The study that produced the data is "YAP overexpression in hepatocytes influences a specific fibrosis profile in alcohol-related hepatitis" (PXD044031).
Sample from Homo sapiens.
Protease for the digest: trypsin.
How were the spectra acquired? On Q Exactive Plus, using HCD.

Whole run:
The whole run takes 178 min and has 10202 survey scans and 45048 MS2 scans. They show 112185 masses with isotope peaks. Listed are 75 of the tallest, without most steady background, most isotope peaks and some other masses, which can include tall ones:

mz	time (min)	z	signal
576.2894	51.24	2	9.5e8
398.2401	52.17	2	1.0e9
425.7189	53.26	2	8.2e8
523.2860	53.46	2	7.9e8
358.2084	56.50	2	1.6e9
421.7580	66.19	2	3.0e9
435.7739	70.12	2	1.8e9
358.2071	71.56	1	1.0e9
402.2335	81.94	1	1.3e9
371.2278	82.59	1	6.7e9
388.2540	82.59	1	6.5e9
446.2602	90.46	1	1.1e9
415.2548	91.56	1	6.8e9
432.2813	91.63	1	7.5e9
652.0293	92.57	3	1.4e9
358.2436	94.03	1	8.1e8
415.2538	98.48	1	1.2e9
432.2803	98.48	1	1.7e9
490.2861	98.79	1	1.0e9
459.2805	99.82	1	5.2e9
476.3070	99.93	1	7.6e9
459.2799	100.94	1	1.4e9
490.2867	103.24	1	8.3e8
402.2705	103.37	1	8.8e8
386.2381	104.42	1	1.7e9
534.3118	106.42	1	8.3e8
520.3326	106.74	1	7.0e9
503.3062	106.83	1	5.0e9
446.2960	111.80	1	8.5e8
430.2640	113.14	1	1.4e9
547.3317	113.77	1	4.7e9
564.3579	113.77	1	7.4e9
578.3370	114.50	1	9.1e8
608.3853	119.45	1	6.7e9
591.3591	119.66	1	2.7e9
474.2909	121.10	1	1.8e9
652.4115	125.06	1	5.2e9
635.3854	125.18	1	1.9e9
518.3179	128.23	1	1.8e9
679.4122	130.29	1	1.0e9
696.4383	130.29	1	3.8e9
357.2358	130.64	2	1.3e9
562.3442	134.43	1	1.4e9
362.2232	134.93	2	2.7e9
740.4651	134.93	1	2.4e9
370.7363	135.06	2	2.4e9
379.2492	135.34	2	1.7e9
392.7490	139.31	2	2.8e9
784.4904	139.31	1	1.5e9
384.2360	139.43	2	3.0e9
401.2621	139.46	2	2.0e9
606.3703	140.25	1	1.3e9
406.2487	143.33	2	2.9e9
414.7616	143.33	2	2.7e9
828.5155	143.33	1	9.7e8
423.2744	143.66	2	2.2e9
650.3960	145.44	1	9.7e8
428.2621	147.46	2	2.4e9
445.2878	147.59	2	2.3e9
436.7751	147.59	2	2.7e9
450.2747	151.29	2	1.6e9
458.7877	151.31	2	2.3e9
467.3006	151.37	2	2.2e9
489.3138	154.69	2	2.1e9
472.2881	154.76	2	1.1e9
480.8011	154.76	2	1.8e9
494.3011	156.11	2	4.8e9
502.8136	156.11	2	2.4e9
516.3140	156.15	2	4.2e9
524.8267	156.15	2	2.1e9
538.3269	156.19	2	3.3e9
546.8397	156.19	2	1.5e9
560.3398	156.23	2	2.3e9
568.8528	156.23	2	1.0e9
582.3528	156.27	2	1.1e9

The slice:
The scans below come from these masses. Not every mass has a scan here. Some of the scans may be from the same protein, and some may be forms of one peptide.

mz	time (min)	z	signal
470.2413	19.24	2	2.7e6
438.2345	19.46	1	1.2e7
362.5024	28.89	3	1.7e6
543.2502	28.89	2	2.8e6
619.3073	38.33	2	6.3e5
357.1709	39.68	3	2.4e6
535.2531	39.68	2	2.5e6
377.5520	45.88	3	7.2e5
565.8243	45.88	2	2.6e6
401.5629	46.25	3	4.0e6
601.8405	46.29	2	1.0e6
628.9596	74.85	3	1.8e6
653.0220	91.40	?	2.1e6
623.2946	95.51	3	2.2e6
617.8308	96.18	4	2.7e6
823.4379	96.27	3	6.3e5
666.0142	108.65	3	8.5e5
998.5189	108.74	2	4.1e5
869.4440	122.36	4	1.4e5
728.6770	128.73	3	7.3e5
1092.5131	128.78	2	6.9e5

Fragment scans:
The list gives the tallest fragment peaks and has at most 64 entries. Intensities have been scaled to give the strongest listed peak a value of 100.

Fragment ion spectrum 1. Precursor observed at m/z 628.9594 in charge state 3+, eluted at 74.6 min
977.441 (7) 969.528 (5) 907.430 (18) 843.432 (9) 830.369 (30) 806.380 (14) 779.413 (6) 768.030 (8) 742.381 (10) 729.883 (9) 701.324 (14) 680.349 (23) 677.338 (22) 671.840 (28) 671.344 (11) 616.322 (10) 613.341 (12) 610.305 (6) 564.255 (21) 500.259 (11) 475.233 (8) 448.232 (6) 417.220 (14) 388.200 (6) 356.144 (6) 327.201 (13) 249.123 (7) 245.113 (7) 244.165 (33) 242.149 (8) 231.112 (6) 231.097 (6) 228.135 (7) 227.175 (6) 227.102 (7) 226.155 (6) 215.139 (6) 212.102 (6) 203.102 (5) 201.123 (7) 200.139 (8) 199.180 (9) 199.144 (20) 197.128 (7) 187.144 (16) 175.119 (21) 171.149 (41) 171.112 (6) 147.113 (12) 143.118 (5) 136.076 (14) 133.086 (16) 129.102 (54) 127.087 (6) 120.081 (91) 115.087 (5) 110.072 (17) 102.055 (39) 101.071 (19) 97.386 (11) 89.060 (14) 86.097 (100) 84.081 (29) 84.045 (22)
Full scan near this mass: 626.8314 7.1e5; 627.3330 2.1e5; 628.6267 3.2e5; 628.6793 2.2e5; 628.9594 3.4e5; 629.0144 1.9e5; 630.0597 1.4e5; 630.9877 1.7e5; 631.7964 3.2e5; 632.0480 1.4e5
Matched peaks: y1 at 175.119; y3 at 417.220; y4 at 564.255; y5 at 677.338; y6 at 806.380; y7 at 907.430; b3 at 388.200; b4 at 475.233; b6 at 701.324; b7 at 830.369; b8 at 977.441; y4-CH4SO at 500.259; y5-CH4SO at 613.341; y6-CH4SO at 742.381; y7-CH4SO at 843.432; int. PEE at 356.144; immonium E-H2O at 84.045; immonium K-NH3 at 84.081; immonium L/I at 86.097; immonium Q at 101.071; immonium E at 102.055; immonium F at 120.081
Best match: KC(cam)VSPEEFTEIM(ox)NQR with an M+1 precursor
Probability: 99%

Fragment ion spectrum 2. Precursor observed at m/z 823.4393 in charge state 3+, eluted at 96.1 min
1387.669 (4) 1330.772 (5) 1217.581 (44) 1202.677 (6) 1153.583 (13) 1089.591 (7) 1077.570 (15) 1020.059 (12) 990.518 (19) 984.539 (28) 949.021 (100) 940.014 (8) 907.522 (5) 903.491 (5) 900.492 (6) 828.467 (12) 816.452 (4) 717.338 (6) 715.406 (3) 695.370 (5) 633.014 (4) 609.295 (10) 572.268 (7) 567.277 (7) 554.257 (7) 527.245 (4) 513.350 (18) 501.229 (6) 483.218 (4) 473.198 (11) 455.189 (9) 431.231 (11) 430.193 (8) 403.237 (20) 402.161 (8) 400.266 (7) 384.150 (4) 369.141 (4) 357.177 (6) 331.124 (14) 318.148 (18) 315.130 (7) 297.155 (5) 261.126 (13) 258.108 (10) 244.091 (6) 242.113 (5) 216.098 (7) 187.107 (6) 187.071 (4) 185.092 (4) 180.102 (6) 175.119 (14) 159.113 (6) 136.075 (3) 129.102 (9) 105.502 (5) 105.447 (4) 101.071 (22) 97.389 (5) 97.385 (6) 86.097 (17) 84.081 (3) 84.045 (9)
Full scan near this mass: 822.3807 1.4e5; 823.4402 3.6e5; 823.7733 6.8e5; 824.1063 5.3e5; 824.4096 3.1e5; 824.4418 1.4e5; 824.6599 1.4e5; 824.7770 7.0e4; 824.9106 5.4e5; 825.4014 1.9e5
Matched peaks: y1 at 175.119; y3 at 400.266; y4 at 513.350; y6 at 715.406; y7 at 816.452; y8 at 903.491; y9 at 990.518; y10 at 1089.591; y11 at 1202.677; y12 at 1330.772; y15++ at 828.467; y17++ at 900.492; y18++ at 949.021; y19++ at 984.539; y20++ at 1020.059; y21++ at 1077.570; b2 at 187.107; b4 at 430.193; b5 at 501.229; b6 at 572.268; y18-H2O++ at 940.014; b3-H2O at 297.155; b5-H2O at 483.218; b6-H2O at 554.257; a2 at 159.113; int. SP at 185.092; int. DA at 187.071; int. SQ at 216.098; int. PGS at 242.113; int. QD at 244.091; int. DAA at 258.108; int. QDA at 315.130; int. SQD at 331.124; int. SQDA at 402.161; int. PGSPLD at 567.277; immonium Q-NH3 at 84.045; immonium K-NH3 at 84.081; immonium L/I at 86.097; immonium Q at 101.071
Best match: VSQDAAPGSPLDKLVSSTSDLPKR
Probability: 99%

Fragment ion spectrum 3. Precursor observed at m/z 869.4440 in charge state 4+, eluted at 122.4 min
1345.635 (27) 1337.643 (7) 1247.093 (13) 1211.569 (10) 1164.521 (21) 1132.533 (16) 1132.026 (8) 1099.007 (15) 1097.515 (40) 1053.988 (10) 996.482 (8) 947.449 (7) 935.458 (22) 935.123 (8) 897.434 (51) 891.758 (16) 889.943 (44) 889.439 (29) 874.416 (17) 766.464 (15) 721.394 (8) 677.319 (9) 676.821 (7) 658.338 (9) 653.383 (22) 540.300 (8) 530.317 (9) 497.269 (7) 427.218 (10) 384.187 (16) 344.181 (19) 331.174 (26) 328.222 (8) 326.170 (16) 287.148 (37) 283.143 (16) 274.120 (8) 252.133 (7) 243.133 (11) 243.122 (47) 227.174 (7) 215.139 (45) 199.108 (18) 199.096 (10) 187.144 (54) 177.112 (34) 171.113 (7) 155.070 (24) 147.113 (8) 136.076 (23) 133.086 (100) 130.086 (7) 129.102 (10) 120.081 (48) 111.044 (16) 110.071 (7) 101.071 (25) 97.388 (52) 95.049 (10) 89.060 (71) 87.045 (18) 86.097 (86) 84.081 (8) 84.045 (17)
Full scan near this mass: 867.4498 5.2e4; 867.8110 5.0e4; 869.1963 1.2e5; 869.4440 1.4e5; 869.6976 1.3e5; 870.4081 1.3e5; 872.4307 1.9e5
Matched peaks: y1 at 147.113; y15++ at 889.439; y17++ at 996.482; y18++ at 1053.988; y19++ at 1097.515; y21++ at 1211.569; y22++ at 1247.093; y25+++ at 935.458; b2 at 215.139; b3 at 344.181; y1-H2O at 129.102; y1-NH3 at 130.086; y24-NH3++ at 1337.643; b3-H2O at 326.170; b4-H2O at 427.218; b5-H2O at 540.300; b6-H2O at 653.383; b7-H2O at 766.464; a2 at 187.144; int. TLL at 328.222; immonium E-H2O at 84.045; immonium K-NH3 at 84.081; immonium L/I at 86.097; immonium Q at 101.071; immonium H at 110.071; immonium Y at 136.076; y15++ isotope at 889.943
Best match: TLETLLLPTAN(deam)ISDVDPAHAQHYQDVLYHAK
Probability: 85%

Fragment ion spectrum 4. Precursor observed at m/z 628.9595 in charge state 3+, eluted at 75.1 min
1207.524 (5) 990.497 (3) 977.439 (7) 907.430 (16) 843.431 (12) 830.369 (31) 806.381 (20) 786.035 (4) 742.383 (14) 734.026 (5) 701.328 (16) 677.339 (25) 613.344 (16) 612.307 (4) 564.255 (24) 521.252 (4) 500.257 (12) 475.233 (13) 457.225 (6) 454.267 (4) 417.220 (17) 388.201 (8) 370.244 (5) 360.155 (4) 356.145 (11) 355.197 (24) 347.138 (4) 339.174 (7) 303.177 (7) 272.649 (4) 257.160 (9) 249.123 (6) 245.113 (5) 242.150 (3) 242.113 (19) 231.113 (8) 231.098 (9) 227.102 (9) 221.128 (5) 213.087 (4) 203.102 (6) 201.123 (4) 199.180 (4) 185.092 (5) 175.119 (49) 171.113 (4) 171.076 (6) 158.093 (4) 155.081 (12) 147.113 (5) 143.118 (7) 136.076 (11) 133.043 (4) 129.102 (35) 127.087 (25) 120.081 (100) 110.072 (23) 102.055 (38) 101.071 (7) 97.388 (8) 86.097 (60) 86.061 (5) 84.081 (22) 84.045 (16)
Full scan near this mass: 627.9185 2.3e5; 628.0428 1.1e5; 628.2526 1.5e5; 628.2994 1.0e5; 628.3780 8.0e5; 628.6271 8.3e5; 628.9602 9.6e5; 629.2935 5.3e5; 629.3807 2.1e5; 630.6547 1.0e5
Matched peaks: y1 at 175.119; y2 at 303.177; y3 at 417.220; y4 at 564.255; y5 at 677.339; y5++ at 339.174; y6 at 806.381; y7 at 907.430; b3 at 388.201; b4 at 475.233; b6 at 701.328; b7 at 830.369; b8 at 977.439; b10 at 1207.524; y1-NH3 at 158.093; y4-CH4SO at 500.257; y5-CH4SO at 613.344; y6-CH4SO at 742.383; y7-CH4SO at 843.431; y8-CH4SO at 990.497; b4-H2O at 457.225; int. SP at 185.092; int. TE-CO at 203.102; int. TE-H2O at 213.087; int. FT-CO at 221.128; int. PE at 227.102; int. TE at 231.098; int. FT-H2O at 231.113; int. FT at 249.123; int. C(cam)VS at 347.138; int. PEE at 356.145; immonium E-H2O at 84.045; immonium K-NH3 at 84.081; immonium L/I at 86.097; immonium Q at 101.071; immonium E at 102.055; immonium F at 120.081; immonium C(cam) at 133.043
Best match: KC(cam)VSPEEFTEIM(ox)NQR with an M+1 precursor
Probability: 99%

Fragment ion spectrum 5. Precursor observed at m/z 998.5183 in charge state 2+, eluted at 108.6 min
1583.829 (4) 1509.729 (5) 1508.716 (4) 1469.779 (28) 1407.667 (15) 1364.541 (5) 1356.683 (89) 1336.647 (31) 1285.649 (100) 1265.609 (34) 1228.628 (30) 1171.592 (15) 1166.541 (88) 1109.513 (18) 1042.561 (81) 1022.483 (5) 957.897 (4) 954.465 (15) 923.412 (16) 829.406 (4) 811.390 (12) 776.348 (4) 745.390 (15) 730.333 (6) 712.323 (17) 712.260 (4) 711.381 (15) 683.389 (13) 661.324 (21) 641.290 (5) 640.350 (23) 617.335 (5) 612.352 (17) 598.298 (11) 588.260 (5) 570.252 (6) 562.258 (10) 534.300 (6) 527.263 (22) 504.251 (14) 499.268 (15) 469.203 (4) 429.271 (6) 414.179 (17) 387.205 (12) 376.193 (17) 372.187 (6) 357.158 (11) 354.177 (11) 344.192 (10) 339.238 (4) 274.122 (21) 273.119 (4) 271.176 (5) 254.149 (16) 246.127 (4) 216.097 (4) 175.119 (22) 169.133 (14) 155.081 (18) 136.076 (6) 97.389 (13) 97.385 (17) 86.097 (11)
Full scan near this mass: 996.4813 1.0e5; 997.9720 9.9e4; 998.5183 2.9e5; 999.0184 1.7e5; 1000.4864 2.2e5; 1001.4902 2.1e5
Matched peaks: y1 at 175.119; y4 at 376.193; y5 at 504.251; y6 at 617.335; y7 at 745.390; y10 at 1042.561; y11 at 1171.592; y12 at 1228.628; y13 at 1285.649; y14 at 1356.683; y15 at 1469.779; b2 at 155.081; b3 at 254.149; b4 at 414.179; b5 at 527.263; b6 at 640.350; b7 at 711.381; b10 at 954.465; a5 at 499.268; a6 at 612.352; a7 at 683.389; int. C(cam)L-CO at 246.127; int. QGS at 273.119; int. C(cam)L at 274.122; int. PVC(cam) at 357.158; int. C(cam)LL at 387.205; immonium L/I at 86.097
Best match: GPVC(cam)LLAGGEPTVQLQGSGR
Probability: 99%

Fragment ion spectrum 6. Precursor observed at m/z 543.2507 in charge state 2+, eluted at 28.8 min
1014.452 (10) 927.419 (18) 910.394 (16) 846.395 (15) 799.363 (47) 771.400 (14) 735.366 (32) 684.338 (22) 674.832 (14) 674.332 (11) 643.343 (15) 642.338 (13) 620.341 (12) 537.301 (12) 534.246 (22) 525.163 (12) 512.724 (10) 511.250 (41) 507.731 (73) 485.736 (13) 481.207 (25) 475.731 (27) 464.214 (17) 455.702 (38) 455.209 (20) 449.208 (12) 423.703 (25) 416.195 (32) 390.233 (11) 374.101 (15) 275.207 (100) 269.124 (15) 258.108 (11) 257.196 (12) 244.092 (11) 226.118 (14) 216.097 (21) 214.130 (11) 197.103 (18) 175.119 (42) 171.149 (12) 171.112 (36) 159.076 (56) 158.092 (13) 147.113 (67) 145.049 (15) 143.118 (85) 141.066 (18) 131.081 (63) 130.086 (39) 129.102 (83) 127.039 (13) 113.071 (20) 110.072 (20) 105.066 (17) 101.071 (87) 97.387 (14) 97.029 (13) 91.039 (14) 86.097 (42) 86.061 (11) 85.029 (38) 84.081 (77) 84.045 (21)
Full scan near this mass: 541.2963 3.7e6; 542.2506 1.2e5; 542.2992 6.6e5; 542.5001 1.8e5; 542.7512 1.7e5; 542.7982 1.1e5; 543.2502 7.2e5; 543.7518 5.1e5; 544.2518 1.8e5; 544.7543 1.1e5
Matched peaks: y1 at 147.113; y2 at 275.207; y3 at 390.233; y4 at 537.301; y5 at 684.338; y6 at 799.363; y7 at 927.419; y7++ at 464.214; y8 at 1014.452; y8++ at 507.731; b2 at 159.076; y1-H2O at 129.102; y1-NH3 at 130.086; y2-H2O at 257.196; y5-CH4SO at 620.341; y6-CH4SO at 735.366; y7-NH3 at 910.394; y7-H2O++ at 455.209; y7-NH3++ at 455.702; y8-CH4SO++ at 475.731; b2-H2O at 141.066; b3-H2O at 269.124; a2 at 131.081; parent-CH4SO++ at 511.250; parent-H2O++ at 534.246; int. DM(ox)FD at 525.163; immonium Q-NH3 at 84.045; immonium K-NH3 at 84.081; immonium Q at 101.071
Best match: ASQDM(ox)FDKK
Probability: 99%

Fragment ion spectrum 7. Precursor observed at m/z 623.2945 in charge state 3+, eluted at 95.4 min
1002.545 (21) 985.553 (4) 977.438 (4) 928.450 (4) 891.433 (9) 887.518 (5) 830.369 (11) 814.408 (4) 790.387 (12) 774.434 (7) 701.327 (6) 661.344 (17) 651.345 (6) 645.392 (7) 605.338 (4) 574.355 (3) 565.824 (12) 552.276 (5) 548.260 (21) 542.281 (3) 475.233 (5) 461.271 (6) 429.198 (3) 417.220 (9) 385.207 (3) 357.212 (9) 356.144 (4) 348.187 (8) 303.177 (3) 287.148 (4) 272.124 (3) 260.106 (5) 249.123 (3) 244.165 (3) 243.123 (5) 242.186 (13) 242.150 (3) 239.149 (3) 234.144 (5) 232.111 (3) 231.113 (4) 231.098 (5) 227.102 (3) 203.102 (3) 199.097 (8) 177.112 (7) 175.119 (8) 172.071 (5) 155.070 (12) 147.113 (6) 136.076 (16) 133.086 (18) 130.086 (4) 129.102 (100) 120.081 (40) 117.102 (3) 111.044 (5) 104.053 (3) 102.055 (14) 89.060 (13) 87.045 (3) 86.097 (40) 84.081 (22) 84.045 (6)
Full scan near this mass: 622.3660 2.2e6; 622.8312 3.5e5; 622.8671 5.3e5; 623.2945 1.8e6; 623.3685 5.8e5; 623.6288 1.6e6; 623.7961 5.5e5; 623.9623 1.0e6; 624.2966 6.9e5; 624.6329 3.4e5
Matched peaks: y1 at 175.119; y2 at 303.177; y3 at 417.220; y4 at 548.260; y5 at 661.344; y6 at 790.387; y7 at 891.433; b4 at 475.233; b6 at 701.327; b7 at 830.369; b8 at 977.438; int. PEE at 356.144; immonium E-H2O at 84.045; immonium K-NH3 at 84.081; immonium L/I at 86.097; immonium E at 102.055; immonium M at 104.053; immonium F at 120.081
Best match: KC(cam)VSPEEFTEIMNQR
Probability: 99%

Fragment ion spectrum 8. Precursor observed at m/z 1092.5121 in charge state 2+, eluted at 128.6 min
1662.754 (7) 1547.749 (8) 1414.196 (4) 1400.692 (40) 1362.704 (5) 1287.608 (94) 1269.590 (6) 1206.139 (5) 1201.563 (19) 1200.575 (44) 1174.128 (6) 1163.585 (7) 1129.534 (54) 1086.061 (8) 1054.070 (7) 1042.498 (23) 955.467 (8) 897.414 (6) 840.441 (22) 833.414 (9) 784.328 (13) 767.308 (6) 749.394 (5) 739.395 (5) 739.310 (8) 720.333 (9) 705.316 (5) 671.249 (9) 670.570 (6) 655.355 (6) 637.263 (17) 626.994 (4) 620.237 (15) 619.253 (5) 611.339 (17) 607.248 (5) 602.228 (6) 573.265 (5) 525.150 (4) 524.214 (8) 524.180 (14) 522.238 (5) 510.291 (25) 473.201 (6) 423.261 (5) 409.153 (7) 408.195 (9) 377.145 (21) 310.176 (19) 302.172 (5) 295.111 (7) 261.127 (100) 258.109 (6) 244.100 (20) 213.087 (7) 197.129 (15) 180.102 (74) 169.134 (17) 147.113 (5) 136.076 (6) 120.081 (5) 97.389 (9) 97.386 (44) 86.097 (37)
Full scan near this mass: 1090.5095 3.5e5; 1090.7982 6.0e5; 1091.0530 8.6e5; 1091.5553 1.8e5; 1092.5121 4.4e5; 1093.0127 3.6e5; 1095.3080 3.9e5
Matched peaks: y1 at 147.113; y2 at 310.176; y3 at 423.261; y4 at 510.291; y5 at 611.339; y6 at 739.395; y7 at 840.441; y8 at 955.467; y9 at 1042.498; y10 at 1129.534; y11 at 1200.575; y12 at 1287.608; y13 at 1400.692; y14 at 1547.749; y15 at 1662.754; b2 at 261.127; b3 at 408.195; b4 at 522.238; b5 at 637.263; b6 at 784.328; b7 at 897.414; y12-H2O at 1269.590; b2-CH4SO at 197.129; b5-CH4SO at 573.265; b5-H2O at 619.253; b5-NH3 at 620.237; b6-CH4SO at 720.333; b6-NH3 at 767.308; b7-CH4SO at 833.414; int. M(ox)F at 295.111; int. TSL at 302.172; int. FND at 377.145; int. M(ox)FN at 409.153; int. M(ox)FND at 524.180; int. FNDF at 524.214; immonium L/I at 86.097; immonium F at 120.081; immonium Y at 136.076
Best match: LM(ox)FNDFLSASSDTQTSLYK
Probability: 99%

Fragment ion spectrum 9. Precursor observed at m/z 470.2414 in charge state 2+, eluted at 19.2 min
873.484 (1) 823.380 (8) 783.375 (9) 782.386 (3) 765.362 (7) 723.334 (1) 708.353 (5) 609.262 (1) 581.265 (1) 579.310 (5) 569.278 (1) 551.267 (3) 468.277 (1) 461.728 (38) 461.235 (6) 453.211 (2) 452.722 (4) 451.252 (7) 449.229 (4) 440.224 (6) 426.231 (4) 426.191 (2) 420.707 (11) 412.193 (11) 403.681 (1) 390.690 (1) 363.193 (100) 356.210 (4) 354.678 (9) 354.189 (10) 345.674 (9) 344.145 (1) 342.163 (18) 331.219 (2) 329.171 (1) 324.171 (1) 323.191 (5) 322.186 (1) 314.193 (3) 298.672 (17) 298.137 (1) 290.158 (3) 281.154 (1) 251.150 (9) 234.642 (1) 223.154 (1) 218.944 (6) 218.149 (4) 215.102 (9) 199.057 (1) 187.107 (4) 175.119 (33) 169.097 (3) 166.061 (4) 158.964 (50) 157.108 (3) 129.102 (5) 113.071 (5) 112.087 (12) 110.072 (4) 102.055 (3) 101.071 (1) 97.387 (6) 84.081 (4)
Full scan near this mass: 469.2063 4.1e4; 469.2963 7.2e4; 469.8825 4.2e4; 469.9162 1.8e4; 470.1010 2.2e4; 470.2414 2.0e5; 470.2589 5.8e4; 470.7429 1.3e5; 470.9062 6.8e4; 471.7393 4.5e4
Matched peaks: y1 at 175.119; y2 at 331.219; y3 at 468.277; y4++ at 298.672; y5++ at 363.193; y6++ at 420.707; b2 at 215.102; b3 at 344.145; b5 at 609.262; b6 at 765.362; y1-H2O at 157.108; y2-NH3 at 314.193; y3-NH3 at 451.252; y4-NH3 at 579.310; y4-NH3++ at 290.158; y5-NH3 at 708.353; y5-H2O++ at 354.189; y5-NH3++ at 354.678; y6-NH3 at 823.380; y6-NH3++ at 412.193; a2 at 187.107; a5 at 581.265; parent-H2O++ at 461.235; parent-NH3++ at 461.728; int. EQHR at 551.267; immonium Q at 101.071; immonium E at 102.055; immonium H at 110.072; immonium R-NH3 at 112.087
Best match: VDEQHRR
Probability: 99%

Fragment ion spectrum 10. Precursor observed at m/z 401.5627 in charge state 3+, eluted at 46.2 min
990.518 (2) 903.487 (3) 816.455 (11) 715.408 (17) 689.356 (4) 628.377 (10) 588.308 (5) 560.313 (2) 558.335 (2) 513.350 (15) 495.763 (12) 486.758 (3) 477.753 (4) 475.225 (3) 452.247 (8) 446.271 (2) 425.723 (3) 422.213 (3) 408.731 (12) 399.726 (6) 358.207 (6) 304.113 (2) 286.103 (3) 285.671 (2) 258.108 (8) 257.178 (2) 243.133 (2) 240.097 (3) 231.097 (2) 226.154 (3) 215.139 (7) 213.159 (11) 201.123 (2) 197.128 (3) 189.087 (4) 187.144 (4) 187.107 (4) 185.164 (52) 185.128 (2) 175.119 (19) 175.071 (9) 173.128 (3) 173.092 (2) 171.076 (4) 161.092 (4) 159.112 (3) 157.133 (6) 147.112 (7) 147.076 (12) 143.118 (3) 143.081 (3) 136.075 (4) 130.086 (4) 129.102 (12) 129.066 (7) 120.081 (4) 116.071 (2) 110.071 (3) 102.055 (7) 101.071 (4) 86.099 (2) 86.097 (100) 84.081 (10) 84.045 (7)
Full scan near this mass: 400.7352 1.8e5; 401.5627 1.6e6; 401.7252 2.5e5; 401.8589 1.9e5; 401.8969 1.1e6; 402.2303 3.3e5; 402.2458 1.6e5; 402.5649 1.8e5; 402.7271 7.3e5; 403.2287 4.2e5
Against scan 2, this peptide measures about 1265.63 Da lighter. Recurring here: that scan's y1, y4, y6, y7, y8 and y9.
Matched peaks: y1 at 175.119; y4 at 513.350; y4++ at 257.178; y5 at 628.377; y6 at 715.408; y6++ at 358.207; y7 at 816.455; y7++ at 408.731; y8 at 903.487; y8++ at 452.247; y9 at 990.518; y9++ at 495.763; b2 at 213.159; y7-H2O++ at 399.726; y9-H2O++ at 486.758; a2 at 185.164; int. SS-CO at 147.076; int. VS-CO at 159.112; int. ST-CO at 161.092; int. ST-H2O at 171.076; int. SS at 175.071; int. VS at 187.107; int. ST at 189.087; int. PK at 226.154; int. TSD-H2O at 286.103; int. TSD at 304.113; immonium K-NH3 at 84.081; immonium L/I at 86.097
Best match: LVSSTSDLPKR
Probability: 99%

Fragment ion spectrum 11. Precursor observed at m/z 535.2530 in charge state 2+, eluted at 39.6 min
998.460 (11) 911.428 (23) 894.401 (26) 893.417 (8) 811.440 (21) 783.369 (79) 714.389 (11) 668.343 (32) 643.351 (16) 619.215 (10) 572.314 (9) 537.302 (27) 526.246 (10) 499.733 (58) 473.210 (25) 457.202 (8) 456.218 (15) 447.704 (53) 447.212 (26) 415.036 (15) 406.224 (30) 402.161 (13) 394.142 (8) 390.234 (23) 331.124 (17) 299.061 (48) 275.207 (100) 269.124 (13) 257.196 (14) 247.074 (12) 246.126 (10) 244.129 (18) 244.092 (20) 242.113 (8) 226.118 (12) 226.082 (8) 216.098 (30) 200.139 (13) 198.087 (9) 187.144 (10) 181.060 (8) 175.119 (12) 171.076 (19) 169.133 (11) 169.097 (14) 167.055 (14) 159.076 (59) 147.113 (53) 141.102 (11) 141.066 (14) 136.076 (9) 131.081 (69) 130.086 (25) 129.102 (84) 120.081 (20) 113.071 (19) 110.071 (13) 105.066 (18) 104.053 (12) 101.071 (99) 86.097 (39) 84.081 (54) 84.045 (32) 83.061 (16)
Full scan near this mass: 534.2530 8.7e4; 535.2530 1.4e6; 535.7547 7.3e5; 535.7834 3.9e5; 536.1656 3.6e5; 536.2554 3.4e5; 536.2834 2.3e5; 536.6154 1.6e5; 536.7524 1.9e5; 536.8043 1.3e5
Relative to scan 6, this peptide measures about 16.00 Da lighter. Shared peaks include scan 6's b2, y1, y2, y3 and y4. Shifted by that mass, divided by the ion's charge: scan 6's y5 to 668.343, y6 to 783.369, y7 to 911.428, y7++ to 456.218, y8 to 998.460.
Matched peaks: y1 at 147.113; y2 at 275.207; y3 at 390.234; y4 at 537.302; y5 at 668.343; y6 at 783.369; y7 at 911.428; y7++ at 456.218; y8 at 998.460; y8++ at 499.733; b2 at 159.076; b4 at 402.161; y1-H2O at 129.102; y1-NH3 at 130.086; y2-H2O at 257.196; y7-H2O at 893.417; y7-NH3 at 894.401; y7-H2O++ at 447.212; y7-NH3++ at 447.704; b2-H2O at 141.066; b3-H2O at 269.124; a2 at 131.081; parent-H2O++ at 526.246; int. SQ-H2O at 198.087; int. SQ at 216.098; int. QD at 244.092; int. DK at 244.129; int. DM at 247.074; int. SQD at 331.124; int. DMF at 394.142; immonium Q-NH3 at 84.045; immonium K-NH3 at 84.081; immonium Q at 101.071; immonium M at 104.053; immonium F at 120.081
Best match: ASQDMFDKK
Probability: 99%

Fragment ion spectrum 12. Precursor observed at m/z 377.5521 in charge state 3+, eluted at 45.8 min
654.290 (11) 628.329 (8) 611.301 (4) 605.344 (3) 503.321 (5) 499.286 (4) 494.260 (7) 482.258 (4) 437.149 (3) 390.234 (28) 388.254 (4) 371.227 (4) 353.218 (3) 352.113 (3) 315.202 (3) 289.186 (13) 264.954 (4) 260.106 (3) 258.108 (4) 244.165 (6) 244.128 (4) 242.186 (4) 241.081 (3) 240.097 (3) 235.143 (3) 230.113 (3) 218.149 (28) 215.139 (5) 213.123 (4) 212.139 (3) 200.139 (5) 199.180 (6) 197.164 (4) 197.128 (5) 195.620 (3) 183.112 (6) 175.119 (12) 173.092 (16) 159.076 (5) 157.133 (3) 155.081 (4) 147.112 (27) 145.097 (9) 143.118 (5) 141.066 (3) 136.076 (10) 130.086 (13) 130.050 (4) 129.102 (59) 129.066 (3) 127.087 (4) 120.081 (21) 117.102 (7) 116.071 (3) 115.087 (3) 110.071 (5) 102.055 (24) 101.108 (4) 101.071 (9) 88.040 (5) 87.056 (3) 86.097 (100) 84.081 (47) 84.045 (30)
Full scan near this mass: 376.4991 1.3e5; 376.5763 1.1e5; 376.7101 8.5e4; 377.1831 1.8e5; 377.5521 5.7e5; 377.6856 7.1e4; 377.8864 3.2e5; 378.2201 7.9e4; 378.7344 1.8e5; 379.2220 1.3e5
Matched peaks: y1 at 147.112; y2 at 218.149; y3 at 289.186; y3++ at 145.097; y4 at 390.234; y4++ at 195.620; y5 at 503.321; b2 at 242.186; b3 at 371.227; b4 at 499.286; b5 at 628.329; y1-H2O at 129.102; y1-NH3 at 130.086; y2-H2O at 200.139; b3-H2O at 353.218; b4-NH3 at 482.258; b5-NH3 at 611.301; a1 at 101.108; int. TA-H2O at 155.081; int. TA at 173.092; int. LT-H2O at 197.128; int. LT at 215.139; int. EQ-CO at 230.113; int. EQ-H2O at 240.097; int. TAA at 244.128; int. EQ at 258.108; immonium E-H2O at 84.045; immonium K-NH3 at 84.081; immonium L/I at 86.097; immonium Q at 101.071; immonium E at 102.055
Best match: KIEQELTAAK
Probability: 99%

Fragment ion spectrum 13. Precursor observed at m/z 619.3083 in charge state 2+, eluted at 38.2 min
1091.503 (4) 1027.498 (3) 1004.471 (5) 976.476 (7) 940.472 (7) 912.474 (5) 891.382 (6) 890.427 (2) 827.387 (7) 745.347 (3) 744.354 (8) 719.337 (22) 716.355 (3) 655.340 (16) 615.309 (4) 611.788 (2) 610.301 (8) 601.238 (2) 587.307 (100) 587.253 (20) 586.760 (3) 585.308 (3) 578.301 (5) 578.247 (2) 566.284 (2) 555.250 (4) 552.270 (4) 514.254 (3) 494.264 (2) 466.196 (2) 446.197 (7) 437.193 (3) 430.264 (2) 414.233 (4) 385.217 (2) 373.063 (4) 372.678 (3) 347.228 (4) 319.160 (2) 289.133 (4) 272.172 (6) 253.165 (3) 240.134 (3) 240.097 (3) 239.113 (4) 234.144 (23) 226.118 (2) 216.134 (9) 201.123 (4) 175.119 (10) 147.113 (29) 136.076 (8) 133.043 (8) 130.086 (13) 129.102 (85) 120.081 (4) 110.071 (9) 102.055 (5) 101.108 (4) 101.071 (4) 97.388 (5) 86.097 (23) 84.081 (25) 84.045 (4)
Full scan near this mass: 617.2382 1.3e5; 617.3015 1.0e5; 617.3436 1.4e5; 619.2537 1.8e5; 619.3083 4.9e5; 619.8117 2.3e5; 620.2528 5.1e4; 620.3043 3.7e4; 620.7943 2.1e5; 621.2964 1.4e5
Matched peaks: y1 at 147.113; y2 at 234.144; y3 at 347.228; y4 at 494.264; b3 at 385.217; b5 at 615.309; b6 at 744.354; b6++ at 372.678; b7 at 891.382; b7++ at 446.197; b8 at 1004.471; b9 at 1091.503; y1-H2O at 129.102; y1-NH3 at 130.086; y2-H2O at 216.134; y4-CH4SO at 430.264; b2-NH3 at 253.165; b7-CH4SO at 827.387; b7-H2O++ at 437.193; b8-CH4SO at 940.472; b9-CH4SO at 1027.498; a6 at 716.355; a8 at 976.476; parent-CH4SO++ at 587.307; parent-H2O++ at 610.301; immonium E-H2O at 84.045; immonium K-NH3 at 84.081; immonium L/I at 86.097; immonium K at 101.108; immonium E at 102.055
Best match: LRDTEEM(ox)LSK
Probability: 99%

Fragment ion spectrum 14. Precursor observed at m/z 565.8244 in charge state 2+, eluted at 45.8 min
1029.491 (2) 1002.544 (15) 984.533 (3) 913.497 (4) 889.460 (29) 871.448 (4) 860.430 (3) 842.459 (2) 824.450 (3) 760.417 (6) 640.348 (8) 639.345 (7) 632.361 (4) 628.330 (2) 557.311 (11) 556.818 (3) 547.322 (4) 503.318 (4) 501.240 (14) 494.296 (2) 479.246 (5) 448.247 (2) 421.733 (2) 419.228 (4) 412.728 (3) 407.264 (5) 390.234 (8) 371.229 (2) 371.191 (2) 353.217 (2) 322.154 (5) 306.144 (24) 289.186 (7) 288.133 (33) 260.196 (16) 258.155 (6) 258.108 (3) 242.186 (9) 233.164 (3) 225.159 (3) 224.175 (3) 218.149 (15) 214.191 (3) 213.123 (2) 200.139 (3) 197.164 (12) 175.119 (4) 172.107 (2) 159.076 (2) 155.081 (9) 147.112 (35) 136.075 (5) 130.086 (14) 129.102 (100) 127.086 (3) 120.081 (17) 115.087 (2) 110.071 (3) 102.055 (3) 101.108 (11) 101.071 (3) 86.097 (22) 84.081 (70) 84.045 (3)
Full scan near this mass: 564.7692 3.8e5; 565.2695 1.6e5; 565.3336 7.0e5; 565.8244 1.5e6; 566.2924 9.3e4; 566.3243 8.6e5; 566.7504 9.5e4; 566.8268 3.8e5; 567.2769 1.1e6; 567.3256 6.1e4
The same neutral mass as scan 12, at another charge and at about the same time. Shared peaks include scan 12's b2, b3, b5, y1, y2, y3, y4 and y5.
Matched peaks: y1 at 147.112; y2 at 218.149; y3 at 289.186; y4 at 390.234; y5 at 503.318; y6 at 632.361; y7 at 760.417; y8 at 889.460; y9 at 1002.544; b2 at 242.186; b3 at 371.229; b5 at 628.330; b7 at 842.459; b7++ at 421.733; b8 at 913.497; b9 at 984.533; y1-H2O at 129.102; y1-NH3 at 130.086; y2-H2O at 200.139; y8-H2O at 871.448; b2-H2O at 224.175; b2-NH3 at 225.159; b3-H2O at 353.217; b7-H2O at 824.450; b7-H2O++ at 412.728; b8-H2O++ at 448.247; a1 at 101.108; a2 at 214.191; parent-H2O++ at 556.818; parent-NH3++ at 557.311; int. IEQ at 371.191; immonium E-H2O at 84.045; immonium K-NH3 at 84.081; immonium L/I at 86.097; immonium Q at 101.071; immonium E at 102.055
Best match: KIEQELTAAK
Probability: 99%

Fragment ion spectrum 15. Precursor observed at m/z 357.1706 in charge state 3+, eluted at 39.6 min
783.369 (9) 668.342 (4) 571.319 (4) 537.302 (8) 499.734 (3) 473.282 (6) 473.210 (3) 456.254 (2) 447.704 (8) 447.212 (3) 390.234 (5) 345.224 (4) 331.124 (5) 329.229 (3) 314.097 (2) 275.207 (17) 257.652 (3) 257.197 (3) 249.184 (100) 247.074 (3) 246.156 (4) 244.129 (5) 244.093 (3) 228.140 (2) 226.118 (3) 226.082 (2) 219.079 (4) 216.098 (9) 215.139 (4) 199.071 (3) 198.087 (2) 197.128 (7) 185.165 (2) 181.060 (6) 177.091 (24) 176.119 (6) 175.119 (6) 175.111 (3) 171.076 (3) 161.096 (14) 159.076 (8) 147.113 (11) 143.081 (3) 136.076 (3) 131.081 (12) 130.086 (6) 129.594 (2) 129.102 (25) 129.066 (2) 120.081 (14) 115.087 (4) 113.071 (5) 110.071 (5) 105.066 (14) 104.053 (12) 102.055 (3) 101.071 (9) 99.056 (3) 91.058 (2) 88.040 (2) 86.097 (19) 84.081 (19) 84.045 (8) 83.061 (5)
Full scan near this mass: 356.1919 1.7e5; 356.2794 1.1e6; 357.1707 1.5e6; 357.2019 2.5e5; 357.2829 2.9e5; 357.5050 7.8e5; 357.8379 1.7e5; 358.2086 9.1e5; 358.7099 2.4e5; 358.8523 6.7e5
The same neutral mass as scan 11, in a different charge state and at about the same time. Recurring here: scan 11's b2, y1, y2, y3, y4, y5, y6 and y8++.
Matched peaks: y1 at 147.113; y2 at 275.207; y3 at 390.234; y4 at 537.302; y5 at 668.342; y6 at 783.369; y8++ at 499.734; b2 at 159.076; y1-H2O at 129.102; y1-NH3 at 130.086; y2-H2O at 257.197; y2-NH3++ at 129.594; y7-H2O++ at 447.212; y7-NH3++ at 447.704; a2 at 131.081; int. SQD at 331.124; immonium Q-NH3 at 84.045; immonium K-NH3 at 84.081; immonium D at 88.040; immonium Q at 101.071; immonium M at 104.053; immonium F at 120.081
Best match: ASQDMFDKK
Probability: 99%

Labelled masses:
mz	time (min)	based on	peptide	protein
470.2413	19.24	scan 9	VDEQHRR	HMGCS2
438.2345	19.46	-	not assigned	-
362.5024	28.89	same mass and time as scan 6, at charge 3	ASQDM(ox)FDKK	HMGCS2
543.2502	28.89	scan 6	ASQDM(ox)FDKK	HMGCS2
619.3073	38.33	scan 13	LRDTEEM(ox)LSK	CHMP4B
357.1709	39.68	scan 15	ASQDMFDKK	HMGCS2
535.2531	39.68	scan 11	ASQDMFDKK	HMGCS2
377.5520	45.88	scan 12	KIEQELTAAK	CHMP4B
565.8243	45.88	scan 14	KIEQELTAAK	CHMP4B
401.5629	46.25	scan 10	LVSSTSDLPKR	HMGCS2
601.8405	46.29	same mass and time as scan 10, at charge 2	LVSSTSDLPKR	HMGCS2
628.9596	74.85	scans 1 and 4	KC(cam)VSPEEFTEIM(ox)NQR with an M+1 precursor	HMGCS2
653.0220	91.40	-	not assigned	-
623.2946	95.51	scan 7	KC(cam)VSPEEFTEIMNQR	HMGCS2
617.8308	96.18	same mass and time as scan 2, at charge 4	VSQDAAPGSPLDKLVSSTSDLPKR	HMGCS2
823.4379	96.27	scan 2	VSQDAAPGSPLDKLVSSTSDLPKR	HMGCS2
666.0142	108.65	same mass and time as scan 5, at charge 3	GPVC(cam)LLAGGEPTVQLQGSGR	GLYCTK
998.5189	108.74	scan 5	GPVC(cam)LLAGGEPTVQLQGSGR	GLYCTK
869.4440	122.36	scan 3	TLETLLLPTAN(deam)ISDVDPAHAQHYQDVLYHAK	IQGAP2
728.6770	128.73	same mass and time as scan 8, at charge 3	LM(ox)FNDFLSASSDTQTSLYK	HMGCS2
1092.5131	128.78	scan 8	LM(ox)FNDFLSASSDTQTSLYK	HMGCS2

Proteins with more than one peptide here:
- Scans 1, 2, 4, 6, 7, 8, 9, 10, 11 and 15: 6 peptides of Hydroxymethylglutaryl-CoA synthase, mitochondrial (HMGCS2, P54868). These scans cover residues 315-333, 359-367, 425-448, 453-467 and 495-501 of its 508 residues.
- Scans 12, 13 and 14: 2 peptides of Charged multivesicular body protein 4b (CHMP4B, Q9H444). These scans cover residues 29-38 and 46-55 of its 224 residues.